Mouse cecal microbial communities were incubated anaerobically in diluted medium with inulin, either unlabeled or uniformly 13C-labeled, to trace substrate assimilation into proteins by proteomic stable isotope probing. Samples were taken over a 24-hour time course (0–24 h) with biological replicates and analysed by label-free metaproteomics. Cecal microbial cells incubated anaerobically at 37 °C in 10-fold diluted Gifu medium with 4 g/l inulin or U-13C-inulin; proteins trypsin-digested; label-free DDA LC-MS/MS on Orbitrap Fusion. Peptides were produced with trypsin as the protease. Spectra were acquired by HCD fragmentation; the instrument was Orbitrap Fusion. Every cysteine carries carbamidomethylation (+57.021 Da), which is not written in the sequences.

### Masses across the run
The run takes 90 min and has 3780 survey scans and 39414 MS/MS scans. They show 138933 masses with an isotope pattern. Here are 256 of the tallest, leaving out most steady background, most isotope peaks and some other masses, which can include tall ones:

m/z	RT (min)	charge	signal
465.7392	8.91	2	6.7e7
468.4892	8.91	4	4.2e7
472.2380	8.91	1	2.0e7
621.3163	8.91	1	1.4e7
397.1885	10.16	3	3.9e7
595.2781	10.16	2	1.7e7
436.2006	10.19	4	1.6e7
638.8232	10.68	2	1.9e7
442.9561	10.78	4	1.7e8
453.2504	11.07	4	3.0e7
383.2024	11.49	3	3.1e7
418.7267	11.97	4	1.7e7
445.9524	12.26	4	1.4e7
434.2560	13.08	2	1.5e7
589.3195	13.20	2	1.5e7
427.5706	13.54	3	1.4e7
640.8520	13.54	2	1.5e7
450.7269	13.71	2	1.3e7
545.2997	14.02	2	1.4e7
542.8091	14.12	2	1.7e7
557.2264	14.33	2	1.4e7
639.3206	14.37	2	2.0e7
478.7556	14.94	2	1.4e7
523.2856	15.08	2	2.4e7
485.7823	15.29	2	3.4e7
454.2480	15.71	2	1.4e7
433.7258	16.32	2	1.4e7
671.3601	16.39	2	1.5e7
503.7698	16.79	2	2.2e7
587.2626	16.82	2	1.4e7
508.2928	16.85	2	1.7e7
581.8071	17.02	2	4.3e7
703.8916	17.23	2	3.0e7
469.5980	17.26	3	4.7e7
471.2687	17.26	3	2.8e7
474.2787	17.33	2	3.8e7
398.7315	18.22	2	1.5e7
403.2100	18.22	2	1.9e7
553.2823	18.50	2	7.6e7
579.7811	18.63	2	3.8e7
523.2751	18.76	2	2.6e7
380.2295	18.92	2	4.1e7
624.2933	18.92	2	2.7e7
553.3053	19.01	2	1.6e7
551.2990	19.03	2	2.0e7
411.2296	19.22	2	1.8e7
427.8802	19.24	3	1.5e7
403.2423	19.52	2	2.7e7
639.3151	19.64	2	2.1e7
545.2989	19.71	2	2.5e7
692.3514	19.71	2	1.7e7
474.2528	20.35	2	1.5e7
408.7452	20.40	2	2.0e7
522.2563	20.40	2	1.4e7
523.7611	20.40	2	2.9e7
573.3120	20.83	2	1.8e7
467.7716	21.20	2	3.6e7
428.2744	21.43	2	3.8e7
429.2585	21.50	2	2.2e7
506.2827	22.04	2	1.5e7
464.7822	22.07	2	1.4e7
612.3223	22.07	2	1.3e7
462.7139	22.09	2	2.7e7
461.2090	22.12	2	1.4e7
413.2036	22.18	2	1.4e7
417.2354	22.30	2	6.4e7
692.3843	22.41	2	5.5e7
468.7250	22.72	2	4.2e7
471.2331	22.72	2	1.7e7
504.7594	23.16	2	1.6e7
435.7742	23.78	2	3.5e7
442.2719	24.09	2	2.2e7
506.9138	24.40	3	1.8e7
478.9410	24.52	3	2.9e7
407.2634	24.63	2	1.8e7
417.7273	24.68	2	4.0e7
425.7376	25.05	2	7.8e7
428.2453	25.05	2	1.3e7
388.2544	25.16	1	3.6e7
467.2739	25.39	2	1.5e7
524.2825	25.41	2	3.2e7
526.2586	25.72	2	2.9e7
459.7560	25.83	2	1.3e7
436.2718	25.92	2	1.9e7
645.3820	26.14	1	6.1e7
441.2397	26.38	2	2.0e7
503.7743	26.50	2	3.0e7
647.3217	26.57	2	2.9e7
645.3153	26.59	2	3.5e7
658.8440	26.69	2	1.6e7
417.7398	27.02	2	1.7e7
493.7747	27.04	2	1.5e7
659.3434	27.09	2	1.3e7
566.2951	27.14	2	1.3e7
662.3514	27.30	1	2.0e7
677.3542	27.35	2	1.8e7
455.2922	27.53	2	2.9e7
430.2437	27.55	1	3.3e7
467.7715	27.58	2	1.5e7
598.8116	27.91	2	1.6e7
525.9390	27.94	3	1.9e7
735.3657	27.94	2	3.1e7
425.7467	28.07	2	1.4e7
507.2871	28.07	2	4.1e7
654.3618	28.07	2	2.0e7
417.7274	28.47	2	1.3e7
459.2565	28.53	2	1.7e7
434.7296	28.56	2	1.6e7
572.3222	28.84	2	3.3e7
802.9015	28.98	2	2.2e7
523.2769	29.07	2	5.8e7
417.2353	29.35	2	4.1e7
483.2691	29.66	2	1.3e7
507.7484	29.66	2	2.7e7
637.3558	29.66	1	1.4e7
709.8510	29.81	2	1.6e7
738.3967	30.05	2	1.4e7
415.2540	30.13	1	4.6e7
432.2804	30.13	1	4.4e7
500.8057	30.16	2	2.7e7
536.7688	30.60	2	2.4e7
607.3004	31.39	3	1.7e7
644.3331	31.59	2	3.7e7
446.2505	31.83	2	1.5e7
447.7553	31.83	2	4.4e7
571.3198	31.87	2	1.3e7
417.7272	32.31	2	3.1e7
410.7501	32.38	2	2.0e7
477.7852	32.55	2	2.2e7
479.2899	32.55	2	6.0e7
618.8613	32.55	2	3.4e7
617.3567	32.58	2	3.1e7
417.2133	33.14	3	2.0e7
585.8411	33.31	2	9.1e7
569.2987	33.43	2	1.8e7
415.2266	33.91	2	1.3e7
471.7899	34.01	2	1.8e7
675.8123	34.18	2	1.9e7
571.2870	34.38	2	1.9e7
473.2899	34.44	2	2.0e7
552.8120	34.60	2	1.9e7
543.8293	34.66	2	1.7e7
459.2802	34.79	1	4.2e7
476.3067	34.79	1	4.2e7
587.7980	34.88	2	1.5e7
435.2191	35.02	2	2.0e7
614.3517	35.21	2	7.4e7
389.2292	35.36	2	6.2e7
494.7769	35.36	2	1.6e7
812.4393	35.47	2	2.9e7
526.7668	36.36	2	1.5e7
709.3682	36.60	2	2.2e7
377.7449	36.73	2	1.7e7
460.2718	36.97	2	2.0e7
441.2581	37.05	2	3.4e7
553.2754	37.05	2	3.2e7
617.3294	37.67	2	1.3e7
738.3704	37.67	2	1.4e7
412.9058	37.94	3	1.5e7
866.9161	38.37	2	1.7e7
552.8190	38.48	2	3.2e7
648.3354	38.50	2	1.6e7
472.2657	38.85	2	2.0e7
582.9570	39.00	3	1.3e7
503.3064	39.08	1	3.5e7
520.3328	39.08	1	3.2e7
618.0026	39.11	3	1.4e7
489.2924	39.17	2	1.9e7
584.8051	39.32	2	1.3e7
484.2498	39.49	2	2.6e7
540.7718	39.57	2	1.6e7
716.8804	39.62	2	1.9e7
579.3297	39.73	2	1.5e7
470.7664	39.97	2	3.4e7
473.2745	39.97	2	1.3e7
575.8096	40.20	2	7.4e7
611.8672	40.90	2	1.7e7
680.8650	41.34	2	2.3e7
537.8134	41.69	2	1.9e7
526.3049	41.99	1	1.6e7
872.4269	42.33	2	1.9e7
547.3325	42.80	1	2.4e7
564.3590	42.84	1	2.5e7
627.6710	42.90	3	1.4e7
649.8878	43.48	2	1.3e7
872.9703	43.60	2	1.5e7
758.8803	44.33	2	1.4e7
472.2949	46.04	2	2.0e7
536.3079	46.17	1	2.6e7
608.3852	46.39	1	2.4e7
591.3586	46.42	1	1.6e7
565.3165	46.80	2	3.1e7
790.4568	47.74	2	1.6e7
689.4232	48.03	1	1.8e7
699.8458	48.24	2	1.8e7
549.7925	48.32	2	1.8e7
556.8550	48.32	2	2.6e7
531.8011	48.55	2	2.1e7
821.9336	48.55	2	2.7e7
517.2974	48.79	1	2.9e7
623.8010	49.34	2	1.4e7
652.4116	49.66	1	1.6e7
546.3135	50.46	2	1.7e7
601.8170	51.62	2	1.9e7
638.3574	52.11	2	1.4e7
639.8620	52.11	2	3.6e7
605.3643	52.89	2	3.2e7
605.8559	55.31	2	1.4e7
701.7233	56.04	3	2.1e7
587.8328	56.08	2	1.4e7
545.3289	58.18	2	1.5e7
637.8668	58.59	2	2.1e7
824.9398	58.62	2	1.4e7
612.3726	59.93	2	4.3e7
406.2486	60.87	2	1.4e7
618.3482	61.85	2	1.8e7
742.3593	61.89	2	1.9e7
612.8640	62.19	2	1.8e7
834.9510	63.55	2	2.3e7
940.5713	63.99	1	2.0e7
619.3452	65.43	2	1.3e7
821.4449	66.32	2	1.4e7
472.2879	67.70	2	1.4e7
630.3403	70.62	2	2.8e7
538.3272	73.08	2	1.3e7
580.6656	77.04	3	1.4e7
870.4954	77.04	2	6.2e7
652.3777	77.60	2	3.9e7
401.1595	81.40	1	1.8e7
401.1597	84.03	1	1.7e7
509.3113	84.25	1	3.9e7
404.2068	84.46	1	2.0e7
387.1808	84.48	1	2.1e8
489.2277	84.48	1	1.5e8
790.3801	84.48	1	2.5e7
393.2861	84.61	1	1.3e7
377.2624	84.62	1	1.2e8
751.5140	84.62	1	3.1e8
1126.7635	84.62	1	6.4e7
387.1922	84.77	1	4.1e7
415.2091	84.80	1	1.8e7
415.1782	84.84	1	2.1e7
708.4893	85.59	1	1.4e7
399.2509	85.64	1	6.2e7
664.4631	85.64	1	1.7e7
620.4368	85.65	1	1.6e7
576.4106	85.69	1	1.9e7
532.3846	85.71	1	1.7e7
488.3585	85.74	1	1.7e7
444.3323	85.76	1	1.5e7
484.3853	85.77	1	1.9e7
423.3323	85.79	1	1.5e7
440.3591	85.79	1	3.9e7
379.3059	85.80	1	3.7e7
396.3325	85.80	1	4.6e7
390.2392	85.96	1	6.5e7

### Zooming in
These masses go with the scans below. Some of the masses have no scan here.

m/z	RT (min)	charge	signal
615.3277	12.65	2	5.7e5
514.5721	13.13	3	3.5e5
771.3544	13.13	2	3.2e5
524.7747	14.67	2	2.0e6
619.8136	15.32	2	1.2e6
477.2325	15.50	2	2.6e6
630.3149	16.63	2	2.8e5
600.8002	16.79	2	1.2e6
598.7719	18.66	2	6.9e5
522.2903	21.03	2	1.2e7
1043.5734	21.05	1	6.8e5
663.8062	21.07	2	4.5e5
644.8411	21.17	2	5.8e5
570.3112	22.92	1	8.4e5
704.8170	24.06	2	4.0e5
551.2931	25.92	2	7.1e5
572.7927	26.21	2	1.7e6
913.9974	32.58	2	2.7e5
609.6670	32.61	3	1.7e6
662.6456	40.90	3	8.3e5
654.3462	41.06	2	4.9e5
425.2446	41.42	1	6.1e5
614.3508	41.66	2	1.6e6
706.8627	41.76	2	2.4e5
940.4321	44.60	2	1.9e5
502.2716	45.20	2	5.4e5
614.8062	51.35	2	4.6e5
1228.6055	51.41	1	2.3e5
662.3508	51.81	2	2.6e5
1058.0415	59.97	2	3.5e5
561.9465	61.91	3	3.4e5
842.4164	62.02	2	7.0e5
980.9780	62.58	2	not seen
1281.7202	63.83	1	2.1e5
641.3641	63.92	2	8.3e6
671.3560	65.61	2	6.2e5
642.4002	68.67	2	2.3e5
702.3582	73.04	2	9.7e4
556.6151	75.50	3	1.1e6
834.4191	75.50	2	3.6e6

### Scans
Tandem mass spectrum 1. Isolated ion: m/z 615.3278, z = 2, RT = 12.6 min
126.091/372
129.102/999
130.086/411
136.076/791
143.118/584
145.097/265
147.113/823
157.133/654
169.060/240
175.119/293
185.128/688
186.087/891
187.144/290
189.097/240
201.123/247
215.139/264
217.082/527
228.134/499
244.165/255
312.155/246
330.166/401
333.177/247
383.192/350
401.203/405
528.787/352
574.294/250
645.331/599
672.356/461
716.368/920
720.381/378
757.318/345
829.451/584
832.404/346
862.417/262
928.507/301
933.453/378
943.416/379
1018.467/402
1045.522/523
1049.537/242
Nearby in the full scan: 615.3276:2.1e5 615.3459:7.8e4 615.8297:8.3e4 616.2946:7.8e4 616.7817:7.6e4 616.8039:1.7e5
Top hit: LASELAANQNAK
Confidence: near certain
Fragment ions: y(1)-H2O 129.102, y(1)-NH3 130.086, y(1) 147.113, a(2) 157.133, b(2) 185.128, y(2)-NH3 201.123, a(3) 244.165, int SEL-H2O 312.155, int SEL 330.166, b(4)-H2O 383.192, b(4) 401.203, y(5) 574.294, y(6) 645.331, y(7) 716.368, y(8) 829.451, y(10) 1045.522
Likely interfering peptide: GLGAGAKPEIGEK/2 at m/z 613.84, with b(3) 228.134, y(3) 333.177, y(6) 672.356, y(9) 928.507

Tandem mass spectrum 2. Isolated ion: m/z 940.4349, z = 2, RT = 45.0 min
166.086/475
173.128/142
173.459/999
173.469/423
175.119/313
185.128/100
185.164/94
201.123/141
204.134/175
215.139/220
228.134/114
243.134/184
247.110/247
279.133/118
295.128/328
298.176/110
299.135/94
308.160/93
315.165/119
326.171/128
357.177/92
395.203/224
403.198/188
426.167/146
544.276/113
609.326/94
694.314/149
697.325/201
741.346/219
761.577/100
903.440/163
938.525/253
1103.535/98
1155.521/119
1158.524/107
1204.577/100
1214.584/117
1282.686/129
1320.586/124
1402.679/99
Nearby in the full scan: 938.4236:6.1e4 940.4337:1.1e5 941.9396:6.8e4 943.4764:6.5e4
Top hit: none found

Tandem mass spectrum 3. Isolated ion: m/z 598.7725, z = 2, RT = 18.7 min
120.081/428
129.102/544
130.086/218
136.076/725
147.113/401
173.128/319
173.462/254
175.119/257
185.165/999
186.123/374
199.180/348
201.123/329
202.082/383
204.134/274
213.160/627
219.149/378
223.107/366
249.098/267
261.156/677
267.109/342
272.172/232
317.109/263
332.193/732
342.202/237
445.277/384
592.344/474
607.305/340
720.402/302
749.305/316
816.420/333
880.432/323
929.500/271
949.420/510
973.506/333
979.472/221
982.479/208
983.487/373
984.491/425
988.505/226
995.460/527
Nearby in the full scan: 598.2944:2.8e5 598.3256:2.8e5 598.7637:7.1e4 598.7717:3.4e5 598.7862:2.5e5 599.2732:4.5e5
Top hit: SNDCQFLAGGK
Confidence: near certain
Fragment ions: immonium F 120.081, y(1)-H2O 129.102, y(1)-NH3 130.086, y(1) 147.113, y(2)-H2O 186.123, b(2) 202.082, y(2) 204.134, y(3) 261.156, b(3) 317.109, y(4) 332.193, y(5) 445.277, y(6) 592.344, y(7) 720.402, y(8) 880.432, y(9) 995.460

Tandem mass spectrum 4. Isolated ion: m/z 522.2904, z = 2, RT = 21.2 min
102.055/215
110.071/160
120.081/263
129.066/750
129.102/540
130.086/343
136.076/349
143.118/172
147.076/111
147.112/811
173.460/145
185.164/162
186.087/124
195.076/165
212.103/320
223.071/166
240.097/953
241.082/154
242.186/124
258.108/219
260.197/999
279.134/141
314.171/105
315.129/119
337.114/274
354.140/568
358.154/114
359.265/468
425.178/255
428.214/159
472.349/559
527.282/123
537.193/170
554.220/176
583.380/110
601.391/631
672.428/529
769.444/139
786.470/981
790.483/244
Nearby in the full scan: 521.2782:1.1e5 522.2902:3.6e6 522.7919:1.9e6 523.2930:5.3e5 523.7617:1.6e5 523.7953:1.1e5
Top hit: EQNAELVLK
Confidence: near certain
Fragment ions: a(1) 102.055, y(1)-H2O 129.102, y(1)-NH3 130.086, y(1) 147.112, int NA 186.087, b(2)-H2O 240.097, b(2)-NH3 241.082, y(2)-H2O 242.186, b(2) 258.108, y(2) 260.197, int AEL 314.171, int NAE 315.129, b(3)-H2O 354.140, y(3) 359.265, b(4)-H2O 425.178, int NAEL 428.214, y(4) 472.349, b(5)-H2O 554.220, y(5)-H2O 583.380, y(5) 601.391, y(6) 672.428, y(7)-NH3 769.444, y(7) 786.470

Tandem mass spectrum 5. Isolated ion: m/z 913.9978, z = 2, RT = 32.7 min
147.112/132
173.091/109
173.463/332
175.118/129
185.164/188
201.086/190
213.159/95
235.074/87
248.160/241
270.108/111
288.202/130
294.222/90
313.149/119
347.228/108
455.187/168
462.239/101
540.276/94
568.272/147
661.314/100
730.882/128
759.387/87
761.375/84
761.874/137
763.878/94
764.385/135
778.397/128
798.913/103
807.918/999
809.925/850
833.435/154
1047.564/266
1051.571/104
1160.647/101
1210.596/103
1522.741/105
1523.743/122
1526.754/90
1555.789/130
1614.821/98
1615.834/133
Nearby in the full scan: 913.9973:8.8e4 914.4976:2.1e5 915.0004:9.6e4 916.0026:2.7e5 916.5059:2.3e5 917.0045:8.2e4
Top hit: LVPGDGQITINKEDVTK
Confidence: near certain
Fragment ions: y(1) 147.112, a(2) 185.164, b(2) 213.159, y(2) 248.160, int PGD 270.108, y(3) 347.228, int PGDGQ 455.187, int PGDGQI 568.272, y(13)(2+) 730.882, y(14)(2+) 759.387, y(15)-H2O(2+) 798.913, y(15)(2+) 807.918, y(7) 833.435, y(9) 1047.564, y(10) 1160.647, y(15) 1614.821, y(15) 13C 1615.834

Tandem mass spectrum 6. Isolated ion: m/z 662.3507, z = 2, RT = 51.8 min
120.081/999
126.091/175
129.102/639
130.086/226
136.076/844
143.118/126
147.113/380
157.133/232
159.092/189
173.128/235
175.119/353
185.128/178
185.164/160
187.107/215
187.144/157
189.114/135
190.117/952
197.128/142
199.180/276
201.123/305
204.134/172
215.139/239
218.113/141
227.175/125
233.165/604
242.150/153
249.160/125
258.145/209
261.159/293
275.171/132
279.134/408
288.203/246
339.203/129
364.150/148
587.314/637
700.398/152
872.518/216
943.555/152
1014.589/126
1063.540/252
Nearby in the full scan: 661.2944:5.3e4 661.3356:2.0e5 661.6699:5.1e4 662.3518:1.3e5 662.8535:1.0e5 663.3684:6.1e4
Top hit: FLSEFLPAQSGK
Confidence: very likely
Fragment ions: immonium F 120.081, y(1)-H2O 129.102, y(1)-NH3 130.086, y(1) 147.113, y(2)-NH3 187.107, y(2) 204.134, a(2) 233.165, b(2) 261.159, int SEF 364.150, y(6) 587.314, y(7) 700.398, y(10) 1063.540

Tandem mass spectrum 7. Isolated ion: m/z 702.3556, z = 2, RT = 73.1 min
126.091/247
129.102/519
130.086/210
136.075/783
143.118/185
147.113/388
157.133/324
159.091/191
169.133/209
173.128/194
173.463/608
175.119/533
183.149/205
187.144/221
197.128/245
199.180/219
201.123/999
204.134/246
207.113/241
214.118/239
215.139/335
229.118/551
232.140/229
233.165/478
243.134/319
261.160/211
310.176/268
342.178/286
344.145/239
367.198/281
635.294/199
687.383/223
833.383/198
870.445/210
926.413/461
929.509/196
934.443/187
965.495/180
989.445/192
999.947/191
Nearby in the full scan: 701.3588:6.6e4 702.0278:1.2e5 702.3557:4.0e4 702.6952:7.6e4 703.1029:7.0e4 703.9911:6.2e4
Top hit: (pyro)-QVVEDLQELYGK
Confidence: very likely
Fragment ions: y(1)-H2O 129.102, y(1)-NH3 130.086, immonium Y 136.075, y(1) 147.113, y(2) 204.134, b(3) 310.176, y(3) 367.198, y(8) 965.495

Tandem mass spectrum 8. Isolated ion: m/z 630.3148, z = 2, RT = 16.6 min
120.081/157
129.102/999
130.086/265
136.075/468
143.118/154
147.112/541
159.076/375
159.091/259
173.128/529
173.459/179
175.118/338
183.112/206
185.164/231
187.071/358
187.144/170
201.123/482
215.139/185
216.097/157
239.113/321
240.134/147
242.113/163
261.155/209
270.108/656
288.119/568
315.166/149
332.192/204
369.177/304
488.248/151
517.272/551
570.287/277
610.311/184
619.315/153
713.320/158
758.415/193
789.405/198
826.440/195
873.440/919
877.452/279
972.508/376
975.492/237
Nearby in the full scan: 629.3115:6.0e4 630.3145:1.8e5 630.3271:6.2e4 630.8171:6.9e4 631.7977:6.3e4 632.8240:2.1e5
Top hit: DATVDQLGQANK
Confidence: near certain
Fragment ions: y(1)-H2O 129.102, y(1)-NH3 130.086, y(1) 147.112, a(2) 159.076, int TV-CO 173.128, int TV-H2O 183.112, b(2) 187.071, int TV 201.123, y(2) 261.155, b(3)-H2O 270.108, b(3) 288.119, y(3)-NH3 315.166, y(3) 332.192, b(4)-H2O 369.177, y(5) 517.272, y(7) 758.415, y(8) 873.440, y(9) 972.508

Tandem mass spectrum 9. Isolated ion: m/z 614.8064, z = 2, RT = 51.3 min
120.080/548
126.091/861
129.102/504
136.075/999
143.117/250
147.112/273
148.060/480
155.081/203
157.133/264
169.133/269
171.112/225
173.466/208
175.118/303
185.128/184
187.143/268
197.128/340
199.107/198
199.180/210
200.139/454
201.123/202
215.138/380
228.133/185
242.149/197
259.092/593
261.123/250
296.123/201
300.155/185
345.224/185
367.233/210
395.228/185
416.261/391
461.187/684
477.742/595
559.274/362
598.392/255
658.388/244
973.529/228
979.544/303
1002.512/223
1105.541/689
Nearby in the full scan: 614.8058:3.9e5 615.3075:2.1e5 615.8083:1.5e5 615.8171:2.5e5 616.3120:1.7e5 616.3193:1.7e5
Top hit: ELGLQLNPSEE
Confidence: very likely
Fragment ions: y(1) 148.060, a(2) 215.138, y(2)-H2O 259.092, b(3) 300.155, b(4)-H2O 395.228, y(4) 461.187

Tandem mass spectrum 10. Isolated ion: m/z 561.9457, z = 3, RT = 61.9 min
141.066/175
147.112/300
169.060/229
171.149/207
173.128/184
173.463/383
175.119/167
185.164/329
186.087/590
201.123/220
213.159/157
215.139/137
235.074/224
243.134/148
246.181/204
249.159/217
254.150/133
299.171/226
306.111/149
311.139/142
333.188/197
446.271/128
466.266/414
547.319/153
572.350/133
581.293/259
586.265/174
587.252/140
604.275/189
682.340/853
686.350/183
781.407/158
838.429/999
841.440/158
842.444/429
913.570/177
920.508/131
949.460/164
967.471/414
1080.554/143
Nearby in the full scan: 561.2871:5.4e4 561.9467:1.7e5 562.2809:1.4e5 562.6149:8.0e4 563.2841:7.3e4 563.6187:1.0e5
Top hit: ANLASM(ox)IEGVTDGYVK
Confidence: near certain
Fragment ions: y(1) 147.112, b(2)-NH3 169.060, int VT-CO 173.128, b(2) 186.087, int VT 201.123, int IE-CO 215.139, int SM(ox) 235.074, int IE 243.134, y(2) 246.181, b(3) 299.171, int ASM(ox) 306.111, y(4) 466.266, y(5) 581.293, b(6)-H2O 586.265, b(6)-NH3 587.252, b(6) 604.275, y(6) 682.340, y(7) 781.407, y(8) 838.429, y(9)-H2O 949.460, y(9) 967.471, y(10) 1080.554

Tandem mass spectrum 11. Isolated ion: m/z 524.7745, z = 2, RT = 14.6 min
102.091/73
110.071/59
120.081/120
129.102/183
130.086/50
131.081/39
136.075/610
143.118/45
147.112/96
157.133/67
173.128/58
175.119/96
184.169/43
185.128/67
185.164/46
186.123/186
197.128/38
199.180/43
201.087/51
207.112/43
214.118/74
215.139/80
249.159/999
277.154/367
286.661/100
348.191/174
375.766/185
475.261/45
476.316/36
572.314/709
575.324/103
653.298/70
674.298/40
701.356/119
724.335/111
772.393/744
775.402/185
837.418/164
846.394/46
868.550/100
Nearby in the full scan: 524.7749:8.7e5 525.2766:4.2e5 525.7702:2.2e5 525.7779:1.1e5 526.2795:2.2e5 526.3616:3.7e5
Top hit: YIAEPGGSVR
Confidence: near certain
Fragment ions: immonium Y 136.075, int IA-CO 157.133, y(1) 175.119, int IA 185.128, int AE 201.087, a(2) 249.159, b(2) 277.154, y(6)(2+) 286.661, b(3) 348.191, y(5) 475.261, y(6) 572.314, y(7) 701.356, y(8) 772.393

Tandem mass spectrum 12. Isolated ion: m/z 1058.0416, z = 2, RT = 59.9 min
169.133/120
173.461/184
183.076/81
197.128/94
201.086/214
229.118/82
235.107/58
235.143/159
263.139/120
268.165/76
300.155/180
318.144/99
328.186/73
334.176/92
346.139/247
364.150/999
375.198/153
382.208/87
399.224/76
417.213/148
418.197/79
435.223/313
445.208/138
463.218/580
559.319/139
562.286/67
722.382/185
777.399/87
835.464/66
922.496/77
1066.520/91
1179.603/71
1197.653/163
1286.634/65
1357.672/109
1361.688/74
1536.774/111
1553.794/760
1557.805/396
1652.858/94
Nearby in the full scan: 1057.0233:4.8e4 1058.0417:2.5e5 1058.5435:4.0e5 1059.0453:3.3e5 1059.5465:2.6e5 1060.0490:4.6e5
Top hit: EAYVVPVANSYSIYAINNK
Confidence: near certain
Fragment ions: int VP-CO 169.133, b(2)-H2O 183.076, int VP 197.128, b(2) 201.086, int AY 235.107, int YV-CO 235.143, int YV 263.139, int PVA 268.165, int AYV 334.176, b(3)-H2O 346.139, b(3) 364.150, y(3) 375.198, int PVAN 382.208, a(4) 435.223, b(4)-H2O 445.208, b(4) 463.218, y(5) 559.319, b(5) 562.286, y(6) 722.382, y(14)(2+) 777.399, y(7) 835.464, y(8) 922.496, y(11) 1286.634, y(12) 1357.672, y(14)-NH3 1536.774, y(14) 1553.794, y(15) 1652.858

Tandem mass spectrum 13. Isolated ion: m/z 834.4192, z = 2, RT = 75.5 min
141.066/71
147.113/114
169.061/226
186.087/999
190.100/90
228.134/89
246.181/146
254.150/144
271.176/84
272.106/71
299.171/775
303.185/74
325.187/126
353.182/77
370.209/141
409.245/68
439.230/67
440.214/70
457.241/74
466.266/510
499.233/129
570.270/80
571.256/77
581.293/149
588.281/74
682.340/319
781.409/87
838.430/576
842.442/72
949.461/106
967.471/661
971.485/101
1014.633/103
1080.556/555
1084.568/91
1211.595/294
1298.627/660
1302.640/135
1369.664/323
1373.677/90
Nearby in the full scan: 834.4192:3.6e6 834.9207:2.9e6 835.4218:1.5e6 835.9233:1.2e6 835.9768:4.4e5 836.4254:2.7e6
Compared with scan 10, the neutral mass is about 15.99 Da lighter. Shared peaks include scan 10's y(2), y(4), y(5), y(6), y(7), y(8), y(9) and y(10). Moved by the same mass: that scan's b(6) to 588.281.
Top hit: ANLASMIEGVTDGYVK
Confidence: near certain
Fragment ions: y(1) 147.113, b(2)-NH3 169.061, b(2) 186.087, int NL 228.134, y(2) 246.181, a(3) 271.176, b(3) 299.171, b(4)-NH3 353.182, b(4) 370.209, y(3) 409.245, b(5)-H2O 439.230, b(5)-NH3 440.214, b(5) 457.241, y(4) 466.266, b(6)-H2O 570.270, b(6)-NH3 571.256, y(5) 581.293, b(6) 588.281, y(6) 682.340, y(7) 781.409, y(8) 838.430, y(9)-H2O 949.461, y(9) 967.471, y(10) 1080.556, y(11) 1211.595, y(12) 1298.627, y(13) 1369.664

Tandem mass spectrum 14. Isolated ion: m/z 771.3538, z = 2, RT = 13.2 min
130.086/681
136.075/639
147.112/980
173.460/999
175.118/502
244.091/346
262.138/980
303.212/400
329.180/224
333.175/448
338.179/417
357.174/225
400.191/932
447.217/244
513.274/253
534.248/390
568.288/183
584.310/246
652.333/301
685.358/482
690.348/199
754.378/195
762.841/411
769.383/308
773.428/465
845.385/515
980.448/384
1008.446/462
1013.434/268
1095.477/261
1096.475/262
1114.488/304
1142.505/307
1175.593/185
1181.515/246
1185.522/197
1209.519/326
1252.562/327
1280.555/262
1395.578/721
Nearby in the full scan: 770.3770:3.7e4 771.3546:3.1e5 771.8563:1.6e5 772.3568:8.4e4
Top hit: RAGDIATCYSNADK
Confidence: near certain
Fragment ions: y(1)-NH3 130.086, immonium Y 136.075, y(1) 147.112, int AGD 244.091, y(2) 262.138, y(3) 333.175, int AGDI 357.174, b(4) 400.191, y(4) 447.217, b(5) 513.274, y(5) 534.248, b(6) 584.310, b(7) 685.358, parent-NH3(2+) 762.841, b(8) 845.385, a(9) 980.448, b(9) 1008.446, b(10) 1095.477, b(10) 13C 1096.475, y(10) 1142.505, b(11) 1209.519, a(12) 1252.562, b(12) 1280.555, b(13) 1395.578

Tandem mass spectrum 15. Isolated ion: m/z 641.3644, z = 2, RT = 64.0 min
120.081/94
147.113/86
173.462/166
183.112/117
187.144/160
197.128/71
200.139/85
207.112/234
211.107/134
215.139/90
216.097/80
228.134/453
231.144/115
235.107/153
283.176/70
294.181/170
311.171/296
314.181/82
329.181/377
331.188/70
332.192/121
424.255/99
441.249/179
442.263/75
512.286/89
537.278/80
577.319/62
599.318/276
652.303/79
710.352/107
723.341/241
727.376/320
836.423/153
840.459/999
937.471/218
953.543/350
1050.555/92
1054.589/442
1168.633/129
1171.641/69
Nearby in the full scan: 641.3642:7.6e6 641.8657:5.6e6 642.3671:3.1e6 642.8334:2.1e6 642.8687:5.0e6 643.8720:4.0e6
Top hit: INTILQSAFFK
Confidence: near certain
Fragment ions: immonium F 120.081, y(1) 147.113, int TI-CO 187.144, int TI-H2O 197.128, a(2) 200.139, b(2)-NH3 211.107, int TI 215.139, int NT 216.097, b(2) 228.134, y(2) 294.181, b(3)-H2O 311.171, b(3) 329.181, b(4)-H2O 424.255, y(3) 441.249, b(4) 442.263, y(4) 512.286, y(5) 599.318, y(6)-NH3 710.352, y(6) 727.376, y(7) 840.459, y(8) 953.543, y(9) 1054.589, y(10) 1168.633

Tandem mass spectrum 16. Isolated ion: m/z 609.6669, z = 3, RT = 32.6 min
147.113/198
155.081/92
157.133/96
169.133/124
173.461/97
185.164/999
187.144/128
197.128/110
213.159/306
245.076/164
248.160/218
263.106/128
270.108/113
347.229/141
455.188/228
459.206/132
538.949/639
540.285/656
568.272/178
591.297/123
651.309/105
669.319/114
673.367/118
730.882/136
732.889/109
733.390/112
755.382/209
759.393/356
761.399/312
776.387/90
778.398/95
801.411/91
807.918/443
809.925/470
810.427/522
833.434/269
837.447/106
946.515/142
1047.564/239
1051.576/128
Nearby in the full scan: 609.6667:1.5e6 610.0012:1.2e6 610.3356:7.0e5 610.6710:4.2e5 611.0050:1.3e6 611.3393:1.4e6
Same neutral mass as scan 5, at another charge and at about the same time. Recurring here: that scan's y(1), y(2), y(3), y(7), y(9), y(13)(2+), y(14)(2+) and y(15)(2+).
Top hit: LVPGDGQITINKEDVTK
Confidence: near certain
Fragment ions: y(1) 147.113, int PG 155.081, int VP-CO 169.133, a(2) 185.164, int VP 197.128, b(2) 213.159, int ED 245.076, y(2) 248.160, int PGD 270.108, y(3) 347.229, int PGDGQ 455.188, y(15)(3+) 538.949, int PGDGQI 568.272, y(5) 591.297, y(12)(2+) 673.367, y(13)(2+) 730.882, y(14)(2+) 759.393, y(15)(2+) 807.918, y(7) 833.434, y(8) 946.515, y(9) 1047.564

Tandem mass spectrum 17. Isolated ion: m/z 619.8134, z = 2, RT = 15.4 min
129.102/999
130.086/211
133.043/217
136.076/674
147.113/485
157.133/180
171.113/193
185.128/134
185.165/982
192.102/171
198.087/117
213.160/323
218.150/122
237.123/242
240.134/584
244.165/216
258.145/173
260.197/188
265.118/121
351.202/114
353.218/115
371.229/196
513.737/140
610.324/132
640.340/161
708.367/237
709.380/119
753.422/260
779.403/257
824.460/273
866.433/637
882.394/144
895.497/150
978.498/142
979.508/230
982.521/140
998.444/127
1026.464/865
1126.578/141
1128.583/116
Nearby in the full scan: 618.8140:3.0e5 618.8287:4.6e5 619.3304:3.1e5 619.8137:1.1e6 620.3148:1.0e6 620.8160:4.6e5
Top hit: VICSATQQGFK
Confidence: near certain
Fragment ions: y(1)-H2O 129.102, y(1)-NH3 130.086, immonium C(cam) 133.043, y(1) 147.113, a(2) 185.165, b(2) 213.160, y(3) 351.202, y(9)(2+) 513.737, y(6) 708.367, y(7) 779.403, y(8) 866.433, y(9) 1026.464

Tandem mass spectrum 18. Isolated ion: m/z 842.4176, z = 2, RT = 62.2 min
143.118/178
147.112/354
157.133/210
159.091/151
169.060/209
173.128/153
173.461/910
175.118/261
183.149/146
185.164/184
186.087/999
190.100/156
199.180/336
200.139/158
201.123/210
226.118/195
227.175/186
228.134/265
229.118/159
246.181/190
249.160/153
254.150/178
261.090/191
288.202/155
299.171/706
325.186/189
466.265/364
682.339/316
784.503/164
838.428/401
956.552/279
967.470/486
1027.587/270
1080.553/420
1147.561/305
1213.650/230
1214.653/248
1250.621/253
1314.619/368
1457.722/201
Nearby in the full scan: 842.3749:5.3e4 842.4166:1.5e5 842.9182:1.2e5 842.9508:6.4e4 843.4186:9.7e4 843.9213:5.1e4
Same neutral mass as scan 10, at another charge and at about the same time. Shared peaks include scan 10's b(3), y(1), y(2), y(4), y(6), y(8), y(9) and y(10).
Top hit: ANLASM(ox)IEGVTDGYVK
Confidence: near certain
Fragment ions: y(1) 147.112, b(2)-NH3 169.060, int VT-CO 173.128, b(2) 186.087, int NL-CO 200.139, int VT 201.123, int NL 228.134, y(2) 246.181, b(3) 299.171, y(4) 466.265, y(6) 682.339, y(8) 838.428, y(9) 967.470, y(10) 1080.553, y(12)-CH4SO 1250.621, y(12) 1314.619
Likely interfering peptide: ILDDAEAGDNVGILLR/2 at m/z 842.45, with y(1) 175.118, b(2) 227.175, y(2) 288.202, y(7) 784.503, y(9) 956.552, y(10) 1027.587, y(14) 1457.722

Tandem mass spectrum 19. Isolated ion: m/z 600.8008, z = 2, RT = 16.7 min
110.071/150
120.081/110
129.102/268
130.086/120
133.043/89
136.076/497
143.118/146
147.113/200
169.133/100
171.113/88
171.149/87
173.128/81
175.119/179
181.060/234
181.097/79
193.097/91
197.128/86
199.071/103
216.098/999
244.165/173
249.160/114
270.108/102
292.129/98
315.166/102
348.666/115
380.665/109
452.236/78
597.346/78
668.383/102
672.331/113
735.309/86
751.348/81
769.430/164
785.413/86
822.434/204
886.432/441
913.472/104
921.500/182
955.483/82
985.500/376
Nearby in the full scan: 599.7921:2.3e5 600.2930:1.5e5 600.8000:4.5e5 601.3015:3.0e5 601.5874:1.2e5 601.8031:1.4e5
Top hit: SQVGTM(ox)YGTLK
Confidence: very likely
Fragment ions: y(1)-H2O 129.102, y(1)-NH3 130.086, immonium Y 136.076, y(1) 147.113, b(2)-NH3 199.071, b(2) 216.098, b(3) 315.166, y(8)-CH4SO 822.434, y(8) 886.432, y(9)-CH4SO 921.500, y(9) 985.500

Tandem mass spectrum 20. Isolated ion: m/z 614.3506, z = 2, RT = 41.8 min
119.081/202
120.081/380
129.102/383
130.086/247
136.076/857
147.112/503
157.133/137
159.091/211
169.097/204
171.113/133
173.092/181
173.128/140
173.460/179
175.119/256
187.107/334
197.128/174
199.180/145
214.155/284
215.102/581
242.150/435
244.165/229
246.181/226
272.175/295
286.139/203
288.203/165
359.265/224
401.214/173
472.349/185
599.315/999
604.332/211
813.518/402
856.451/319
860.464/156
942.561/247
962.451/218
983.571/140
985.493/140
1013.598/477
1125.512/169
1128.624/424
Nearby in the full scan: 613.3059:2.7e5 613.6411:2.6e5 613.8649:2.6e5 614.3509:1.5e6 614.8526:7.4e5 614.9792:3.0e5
Top hit: VDAENNLLLVK
Confidence: near certain
Fragment ions: y(1)-H2O 129.102, y(1)-NH3 130.086, y(1) 147.112, a(2) 187.107, b(2) 215.102, y(2) 246.181, b(3) 286.139, y(3) 359.265, y(4) 472.349, y(7) 813.518, y(8) 942.561, y(9) 1013.598, y(10) 1128.624

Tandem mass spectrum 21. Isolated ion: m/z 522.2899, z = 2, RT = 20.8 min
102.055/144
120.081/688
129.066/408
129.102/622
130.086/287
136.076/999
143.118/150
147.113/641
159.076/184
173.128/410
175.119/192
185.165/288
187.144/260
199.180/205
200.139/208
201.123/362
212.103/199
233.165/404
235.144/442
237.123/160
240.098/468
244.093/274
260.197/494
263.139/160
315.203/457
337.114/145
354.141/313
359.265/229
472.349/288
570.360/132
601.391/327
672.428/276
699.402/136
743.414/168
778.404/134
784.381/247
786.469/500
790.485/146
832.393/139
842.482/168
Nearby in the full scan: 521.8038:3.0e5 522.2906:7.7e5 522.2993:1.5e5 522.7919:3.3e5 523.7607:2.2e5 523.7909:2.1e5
Same precursor as scan 4 and at about the same time. The peaks in common include that scan's y(1), y(2), y(3), y(4), y(5), y(6) and y(7).
Top hit: EQNAELVLK
Confidence: near certain
Fragment ions: a(1) 102.055, y(1)-H2O 129.102, y(1)-NH3 130.086, y(1) 147.113, b(2)-H2O 240.098, y(2) 260.197, b(3)-H2O 354.141, y(3) 359.265, y(4) 472.349, y(5) 601.391, y(6) 672.428, b(7) 784.381, y(7) 786.469
Likely interfering peptide: DAGVEGVVPAK/2 at m/z 521.28, with b(3) 244.093, y(3) 315.203, y(6) 570.360, y(7) 699.402

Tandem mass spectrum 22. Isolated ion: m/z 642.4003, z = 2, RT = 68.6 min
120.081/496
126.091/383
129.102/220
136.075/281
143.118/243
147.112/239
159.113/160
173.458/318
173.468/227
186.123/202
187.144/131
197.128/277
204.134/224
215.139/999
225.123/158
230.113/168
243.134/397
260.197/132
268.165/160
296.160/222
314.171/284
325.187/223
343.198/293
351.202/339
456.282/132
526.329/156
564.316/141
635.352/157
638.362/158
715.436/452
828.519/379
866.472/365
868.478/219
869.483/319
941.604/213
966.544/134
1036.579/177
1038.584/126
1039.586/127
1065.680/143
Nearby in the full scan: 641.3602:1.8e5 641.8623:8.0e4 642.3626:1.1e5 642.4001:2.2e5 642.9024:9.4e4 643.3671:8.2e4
Top hit: ITQIIGAVLDIK
Confidence: near certain
Fragment ions: y(1)-H2O 129.102, y(1) 147.112, a(2) 187.144, b(2)-H2O 197.128, b(2) 215.139, y(2) 260.197, b(3)-H2O 325.187, b(3) 343.198, b(4) 456.282, y(10)-H2O(2+) 526.329, y(7) 715.436, y(8) 828.519, y(9) 941.604

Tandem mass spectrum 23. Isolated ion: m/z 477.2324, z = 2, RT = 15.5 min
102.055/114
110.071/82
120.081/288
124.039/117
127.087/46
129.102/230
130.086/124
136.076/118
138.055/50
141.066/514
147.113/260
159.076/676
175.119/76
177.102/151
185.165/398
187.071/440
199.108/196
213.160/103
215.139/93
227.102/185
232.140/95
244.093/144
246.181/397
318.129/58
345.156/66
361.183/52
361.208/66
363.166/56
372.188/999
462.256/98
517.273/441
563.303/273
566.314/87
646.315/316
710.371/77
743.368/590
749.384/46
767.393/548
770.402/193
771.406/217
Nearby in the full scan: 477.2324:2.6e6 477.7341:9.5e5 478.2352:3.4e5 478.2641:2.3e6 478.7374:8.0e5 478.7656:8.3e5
Top hit: GEGFTTDVK
Confidence: near certain
Fragment ions: immonium E 102.055, immonium F 120.081, y(1)-H2O 129.102, y(1)-NH3 130.086, y(1) 147.113, a(2) 159.076, b(2) 187.071, b(3) 244.093, y(2) 246.181, int TTD 318.129, y(3) 361.208, y(4) 462.256, y(5) 563.303, y(6) 710.371, y(7)-H2O 749.384, y(7) 767.393

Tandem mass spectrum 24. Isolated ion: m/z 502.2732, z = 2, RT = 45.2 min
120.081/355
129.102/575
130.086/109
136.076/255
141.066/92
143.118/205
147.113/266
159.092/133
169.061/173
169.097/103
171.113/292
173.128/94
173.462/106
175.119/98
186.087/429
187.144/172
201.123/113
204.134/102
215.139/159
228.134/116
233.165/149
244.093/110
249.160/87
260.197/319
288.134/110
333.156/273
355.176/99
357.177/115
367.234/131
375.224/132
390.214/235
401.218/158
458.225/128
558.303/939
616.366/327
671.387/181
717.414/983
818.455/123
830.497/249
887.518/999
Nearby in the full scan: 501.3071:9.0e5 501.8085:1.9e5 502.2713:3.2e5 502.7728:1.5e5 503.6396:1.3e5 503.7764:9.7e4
Top hit: ANFIPAWGK
Confidence: very likely
Fragment ions: immonium F 120.081, y(1)-H2O 129.102, y(1)-NH3 130.086, y(1) 147.113, immonium W 159.092, b(2)-NH3 169.061, b(2) 186.087, y(2) 204.134, b(3) 333.156, int PAW 355.176, y(3) 390.214, y(7)-NH3(2+) 401.218, y(5) 558.303, y(6) 671.387, y(7) 818.455

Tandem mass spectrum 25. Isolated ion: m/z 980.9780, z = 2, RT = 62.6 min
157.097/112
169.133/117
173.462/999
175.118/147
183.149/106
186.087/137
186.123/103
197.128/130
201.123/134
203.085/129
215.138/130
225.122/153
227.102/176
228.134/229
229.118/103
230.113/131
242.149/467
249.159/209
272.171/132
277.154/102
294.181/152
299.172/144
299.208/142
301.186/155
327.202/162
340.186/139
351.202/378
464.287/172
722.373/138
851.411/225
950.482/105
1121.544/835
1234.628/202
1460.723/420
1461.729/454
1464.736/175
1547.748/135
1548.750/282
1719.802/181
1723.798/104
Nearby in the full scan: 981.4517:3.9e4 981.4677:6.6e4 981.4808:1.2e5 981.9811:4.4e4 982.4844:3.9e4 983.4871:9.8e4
Top hit: LQGDSPEIGNVEEEIGFK
Confidence: near certain
Fragment ions: int QG 186.087, int VE-CO 201.123, b(2)-NH3 225.122, int PE 227.102, int VE 229.118, b(2) 242.149, y(2)-NH3 277.154, y(2) 294.181, b(3) 299.172, int PEI 340.186, y(3) 351.202, y(4) 464.287, y(6) 722.373, y(7) 851.411, y(8) 950.482, y(10) 1121.544, y(11) 1234.628, y(13) 1460.723, y(13) 13C 1461.729, y(14) 1547.748, y(16) 1719.802

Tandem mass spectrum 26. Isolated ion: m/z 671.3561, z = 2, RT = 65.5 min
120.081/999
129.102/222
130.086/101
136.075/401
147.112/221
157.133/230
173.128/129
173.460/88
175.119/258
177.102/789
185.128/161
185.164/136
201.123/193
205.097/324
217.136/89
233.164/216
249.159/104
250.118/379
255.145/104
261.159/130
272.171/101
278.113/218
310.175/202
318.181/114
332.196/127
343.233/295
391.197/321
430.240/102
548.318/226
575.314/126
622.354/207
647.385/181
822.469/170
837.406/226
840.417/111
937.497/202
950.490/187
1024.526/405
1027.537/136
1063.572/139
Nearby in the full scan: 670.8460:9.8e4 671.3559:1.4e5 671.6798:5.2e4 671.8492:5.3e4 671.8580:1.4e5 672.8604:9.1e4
Top hit: GFLSDSIAQIYK
Confidence: near certain
Fragment ions: immonium F 120.081, y(1)-H2O 129.102, y(1)-NH3 130.086, immonium Y 136.075, y(1) 147.112, int IA-CO 157.133, int LS-CO 173.128, a(2) 177.102, int IA 185.128, int LS 201.123, b(2) 205.097, int FL-CO 233.164, int FL 261.159, y(2) 310.175, b(3) 318.181, y(5) 622.354, y(7) 822.469, y(8) 937.497, y(9) 1024.526

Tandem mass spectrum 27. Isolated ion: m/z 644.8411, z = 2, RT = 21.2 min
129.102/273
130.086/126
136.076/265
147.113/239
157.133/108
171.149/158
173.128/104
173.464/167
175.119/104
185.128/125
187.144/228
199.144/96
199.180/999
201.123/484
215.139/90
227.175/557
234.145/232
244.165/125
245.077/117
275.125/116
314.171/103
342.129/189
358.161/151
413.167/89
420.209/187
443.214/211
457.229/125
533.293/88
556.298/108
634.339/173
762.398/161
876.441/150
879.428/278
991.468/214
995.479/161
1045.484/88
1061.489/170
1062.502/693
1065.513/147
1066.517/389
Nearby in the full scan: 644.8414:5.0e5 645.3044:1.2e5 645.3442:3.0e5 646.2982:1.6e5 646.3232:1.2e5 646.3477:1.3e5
Top hit: ILADNGATIADSK
Confidence: near certain
Fragment ions: y(1)-H2O 129.102, y(1)-NH3 130.086, y(1) 147.113, int LA-CO 157.133, int LA 185.128, int TI-CO 187.144, a(2) 199.180, int TI 215.139, b(2) 227.175, y(2) 234.145, y(4) 420.209, y(5) 533.293, y(6) 634.339, y(8) 762.398, y(9) 876.441, y(10) 991.468, y(11)-NH3 1045.484, y(11) 1062.502

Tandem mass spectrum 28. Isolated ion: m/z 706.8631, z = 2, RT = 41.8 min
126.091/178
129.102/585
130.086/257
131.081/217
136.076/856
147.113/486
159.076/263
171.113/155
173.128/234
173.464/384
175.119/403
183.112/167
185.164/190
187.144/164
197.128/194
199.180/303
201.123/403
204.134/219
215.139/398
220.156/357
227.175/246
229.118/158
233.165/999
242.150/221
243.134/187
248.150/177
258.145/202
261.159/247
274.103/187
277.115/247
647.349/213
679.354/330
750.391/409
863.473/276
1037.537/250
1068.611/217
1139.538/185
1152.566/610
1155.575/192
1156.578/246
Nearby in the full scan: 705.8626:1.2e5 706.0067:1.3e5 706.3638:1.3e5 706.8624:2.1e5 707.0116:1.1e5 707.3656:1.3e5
Top hit: FIDSSLAYQGVGR
Confidence: near certain
Fragment ions: immonium Y 136.076, y(1) 175.119, a(2) 233.165, b(2) 261.159, y(6) 679.354, y(7) 750.391, y(8) 863.473, y(10) 1037.537, y(11) 1152.566

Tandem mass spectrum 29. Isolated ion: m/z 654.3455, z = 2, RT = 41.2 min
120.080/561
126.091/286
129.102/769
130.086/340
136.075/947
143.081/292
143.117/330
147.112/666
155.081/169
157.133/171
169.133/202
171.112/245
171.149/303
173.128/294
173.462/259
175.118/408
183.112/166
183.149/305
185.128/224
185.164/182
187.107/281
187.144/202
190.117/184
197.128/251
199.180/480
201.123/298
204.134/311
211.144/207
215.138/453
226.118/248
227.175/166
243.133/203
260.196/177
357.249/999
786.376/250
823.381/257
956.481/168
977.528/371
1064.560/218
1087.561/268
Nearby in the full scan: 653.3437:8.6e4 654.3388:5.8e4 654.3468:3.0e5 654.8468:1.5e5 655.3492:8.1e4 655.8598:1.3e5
Top hit: AATSGSESFLPLK
Confidence: near certain
Fragment ions: immonium F 120.080, y(1)-H2O 129.102, y(1)-NH3 130.086, b(2) 143.081, y(1) 147.112, b(3)-H2O 226.118, y(2) 260.196, y(3) 357.249, y(9) 977.528, y(10) 1064.560

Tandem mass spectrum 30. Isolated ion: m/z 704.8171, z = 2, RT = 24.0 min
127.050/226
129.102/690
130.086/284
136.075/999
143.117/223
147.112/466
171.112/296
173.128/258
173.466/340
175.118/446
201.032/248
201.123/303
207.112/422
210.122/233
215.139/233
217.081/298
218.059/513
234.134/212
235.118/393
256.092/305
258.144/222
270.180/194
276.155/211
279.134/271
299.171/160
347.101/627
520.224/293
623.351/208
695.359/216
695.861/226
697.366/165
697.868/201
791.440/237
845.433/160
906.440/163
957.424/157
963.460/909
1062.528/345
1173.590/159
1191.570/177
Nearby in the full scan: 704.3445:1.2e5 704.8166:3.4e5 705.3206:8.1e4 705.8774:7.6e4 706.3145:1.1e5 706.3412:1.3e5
Top hit: not identified

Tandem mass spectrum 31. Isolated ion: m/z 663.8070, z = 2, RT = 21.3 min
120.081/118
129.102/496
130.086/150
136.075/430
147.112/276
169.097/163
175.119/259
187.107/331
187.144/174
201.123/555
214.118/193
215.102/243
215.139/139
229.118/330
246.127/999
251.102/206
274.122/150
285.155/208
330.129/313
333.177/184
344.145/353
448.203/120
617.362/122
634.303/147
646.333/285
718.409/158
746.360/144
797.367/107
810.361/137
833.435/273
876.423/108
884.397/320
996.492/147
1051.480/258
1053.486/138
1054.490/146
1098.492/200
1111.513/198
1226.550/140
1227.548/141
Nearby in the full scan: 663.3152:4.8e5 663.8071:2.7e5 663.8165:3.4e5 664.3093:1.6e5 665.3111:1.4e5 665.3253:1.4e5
Top hit: VEDVSYSVDGEK
Confidence: near certain
Fragment ions: y(1)-H2O 129.102, y(1)-NH3 130.086, immonium Y 136.075, y(1) 147.112, a(2) 201.123, b(2) 229.118, y(3) 333.177, b(3) 344.145, y(4) 448.203, y(6) 634.303, y(7) 797.367, y(8) 884.397, y(10) 1098.492

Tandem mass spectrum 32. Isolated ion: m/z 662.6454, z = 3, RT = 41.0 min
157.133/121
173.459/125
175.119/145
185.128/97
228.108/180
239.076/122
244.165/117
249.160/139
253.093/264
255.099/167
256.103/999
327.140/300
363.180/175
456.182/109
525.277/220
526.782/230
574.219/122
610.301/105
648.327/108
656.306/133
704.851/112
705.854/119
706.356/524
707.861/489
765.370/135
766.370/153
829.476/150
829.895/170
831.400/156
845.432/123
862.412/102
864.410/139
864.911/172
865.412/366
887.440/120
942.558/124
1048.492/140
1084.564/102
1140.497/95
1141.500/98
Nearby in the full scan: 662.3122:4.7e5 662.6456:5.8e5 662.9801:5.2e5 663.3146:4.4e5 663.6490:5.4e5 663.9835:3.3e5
Top hit: no reliable match

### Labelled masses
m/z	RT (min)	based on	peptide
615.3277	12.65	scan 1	LASELAANQNAK
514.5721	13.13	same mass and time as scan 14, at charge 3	RAGDIATCYSNADK
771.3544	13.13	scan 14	RAGDIATCYSNADK
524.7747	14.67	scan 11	YIAEPGGSVR
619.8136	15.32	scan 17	VICSATQQGFK
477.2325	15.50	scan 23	GEGFTTDVK
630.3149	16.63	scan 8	DATVDQLGQANK
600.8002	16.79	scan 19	SQVGTM(ox)YGTLK
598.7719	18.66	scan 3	SNDCQFLAGGK
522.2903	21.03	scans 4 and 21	EQNAELVLK
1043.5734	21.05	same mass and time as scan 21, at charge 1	EQNAELVLK
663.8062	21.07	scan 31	VEDVSYSVDGEK
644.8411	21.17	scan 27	ILADNGATIADSK
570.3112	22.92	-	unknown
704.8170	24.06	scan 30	unknown
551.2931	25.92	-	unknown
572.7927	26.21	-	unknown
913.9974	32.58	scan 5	LVPGDGQITINKEDVTK
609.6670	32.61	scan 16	LVPGDGQITINKEDVTK
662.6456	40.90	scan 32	unknown
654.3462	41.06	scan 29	AATSGSESFLPLK
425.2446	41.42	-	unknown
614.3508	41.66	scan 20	VDAENNLLLVK
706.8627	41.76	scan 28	FIDSSLAYQGVGR
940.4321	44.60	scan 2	unknown
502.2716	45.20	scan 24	ANFIPAWGK
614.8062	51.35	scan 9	ELGLQLNPSEE
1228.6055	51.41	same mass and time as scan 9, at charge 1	ELGLQLNPSEE
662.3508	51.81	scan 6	FLSEFLPAQSGK
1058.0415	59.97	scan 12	EAYVVPVANSYSIYAINNK
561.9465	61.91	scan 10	ANLASM(ox)IEGVTDGYVK
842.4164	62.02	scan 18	ANLASM(ox)IEGVTDGYVK
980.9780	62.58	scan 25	LQGDSPEIGNVEEEIGFK
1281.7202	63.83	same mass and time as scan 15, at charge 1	INTILQSAFFK
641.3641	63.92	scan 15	INTILQSAFFK
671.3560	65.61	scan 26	GFLSDSIAQIYK
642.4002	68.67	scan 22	ITQIIGAVLDIK
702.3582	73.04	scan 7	(pyro)-QVVEDLQELYGK
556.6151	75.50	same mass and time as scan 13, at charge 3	ANLASMIEGVTDGYVK
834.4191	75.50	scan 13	ANLASMIEGVTDGYVK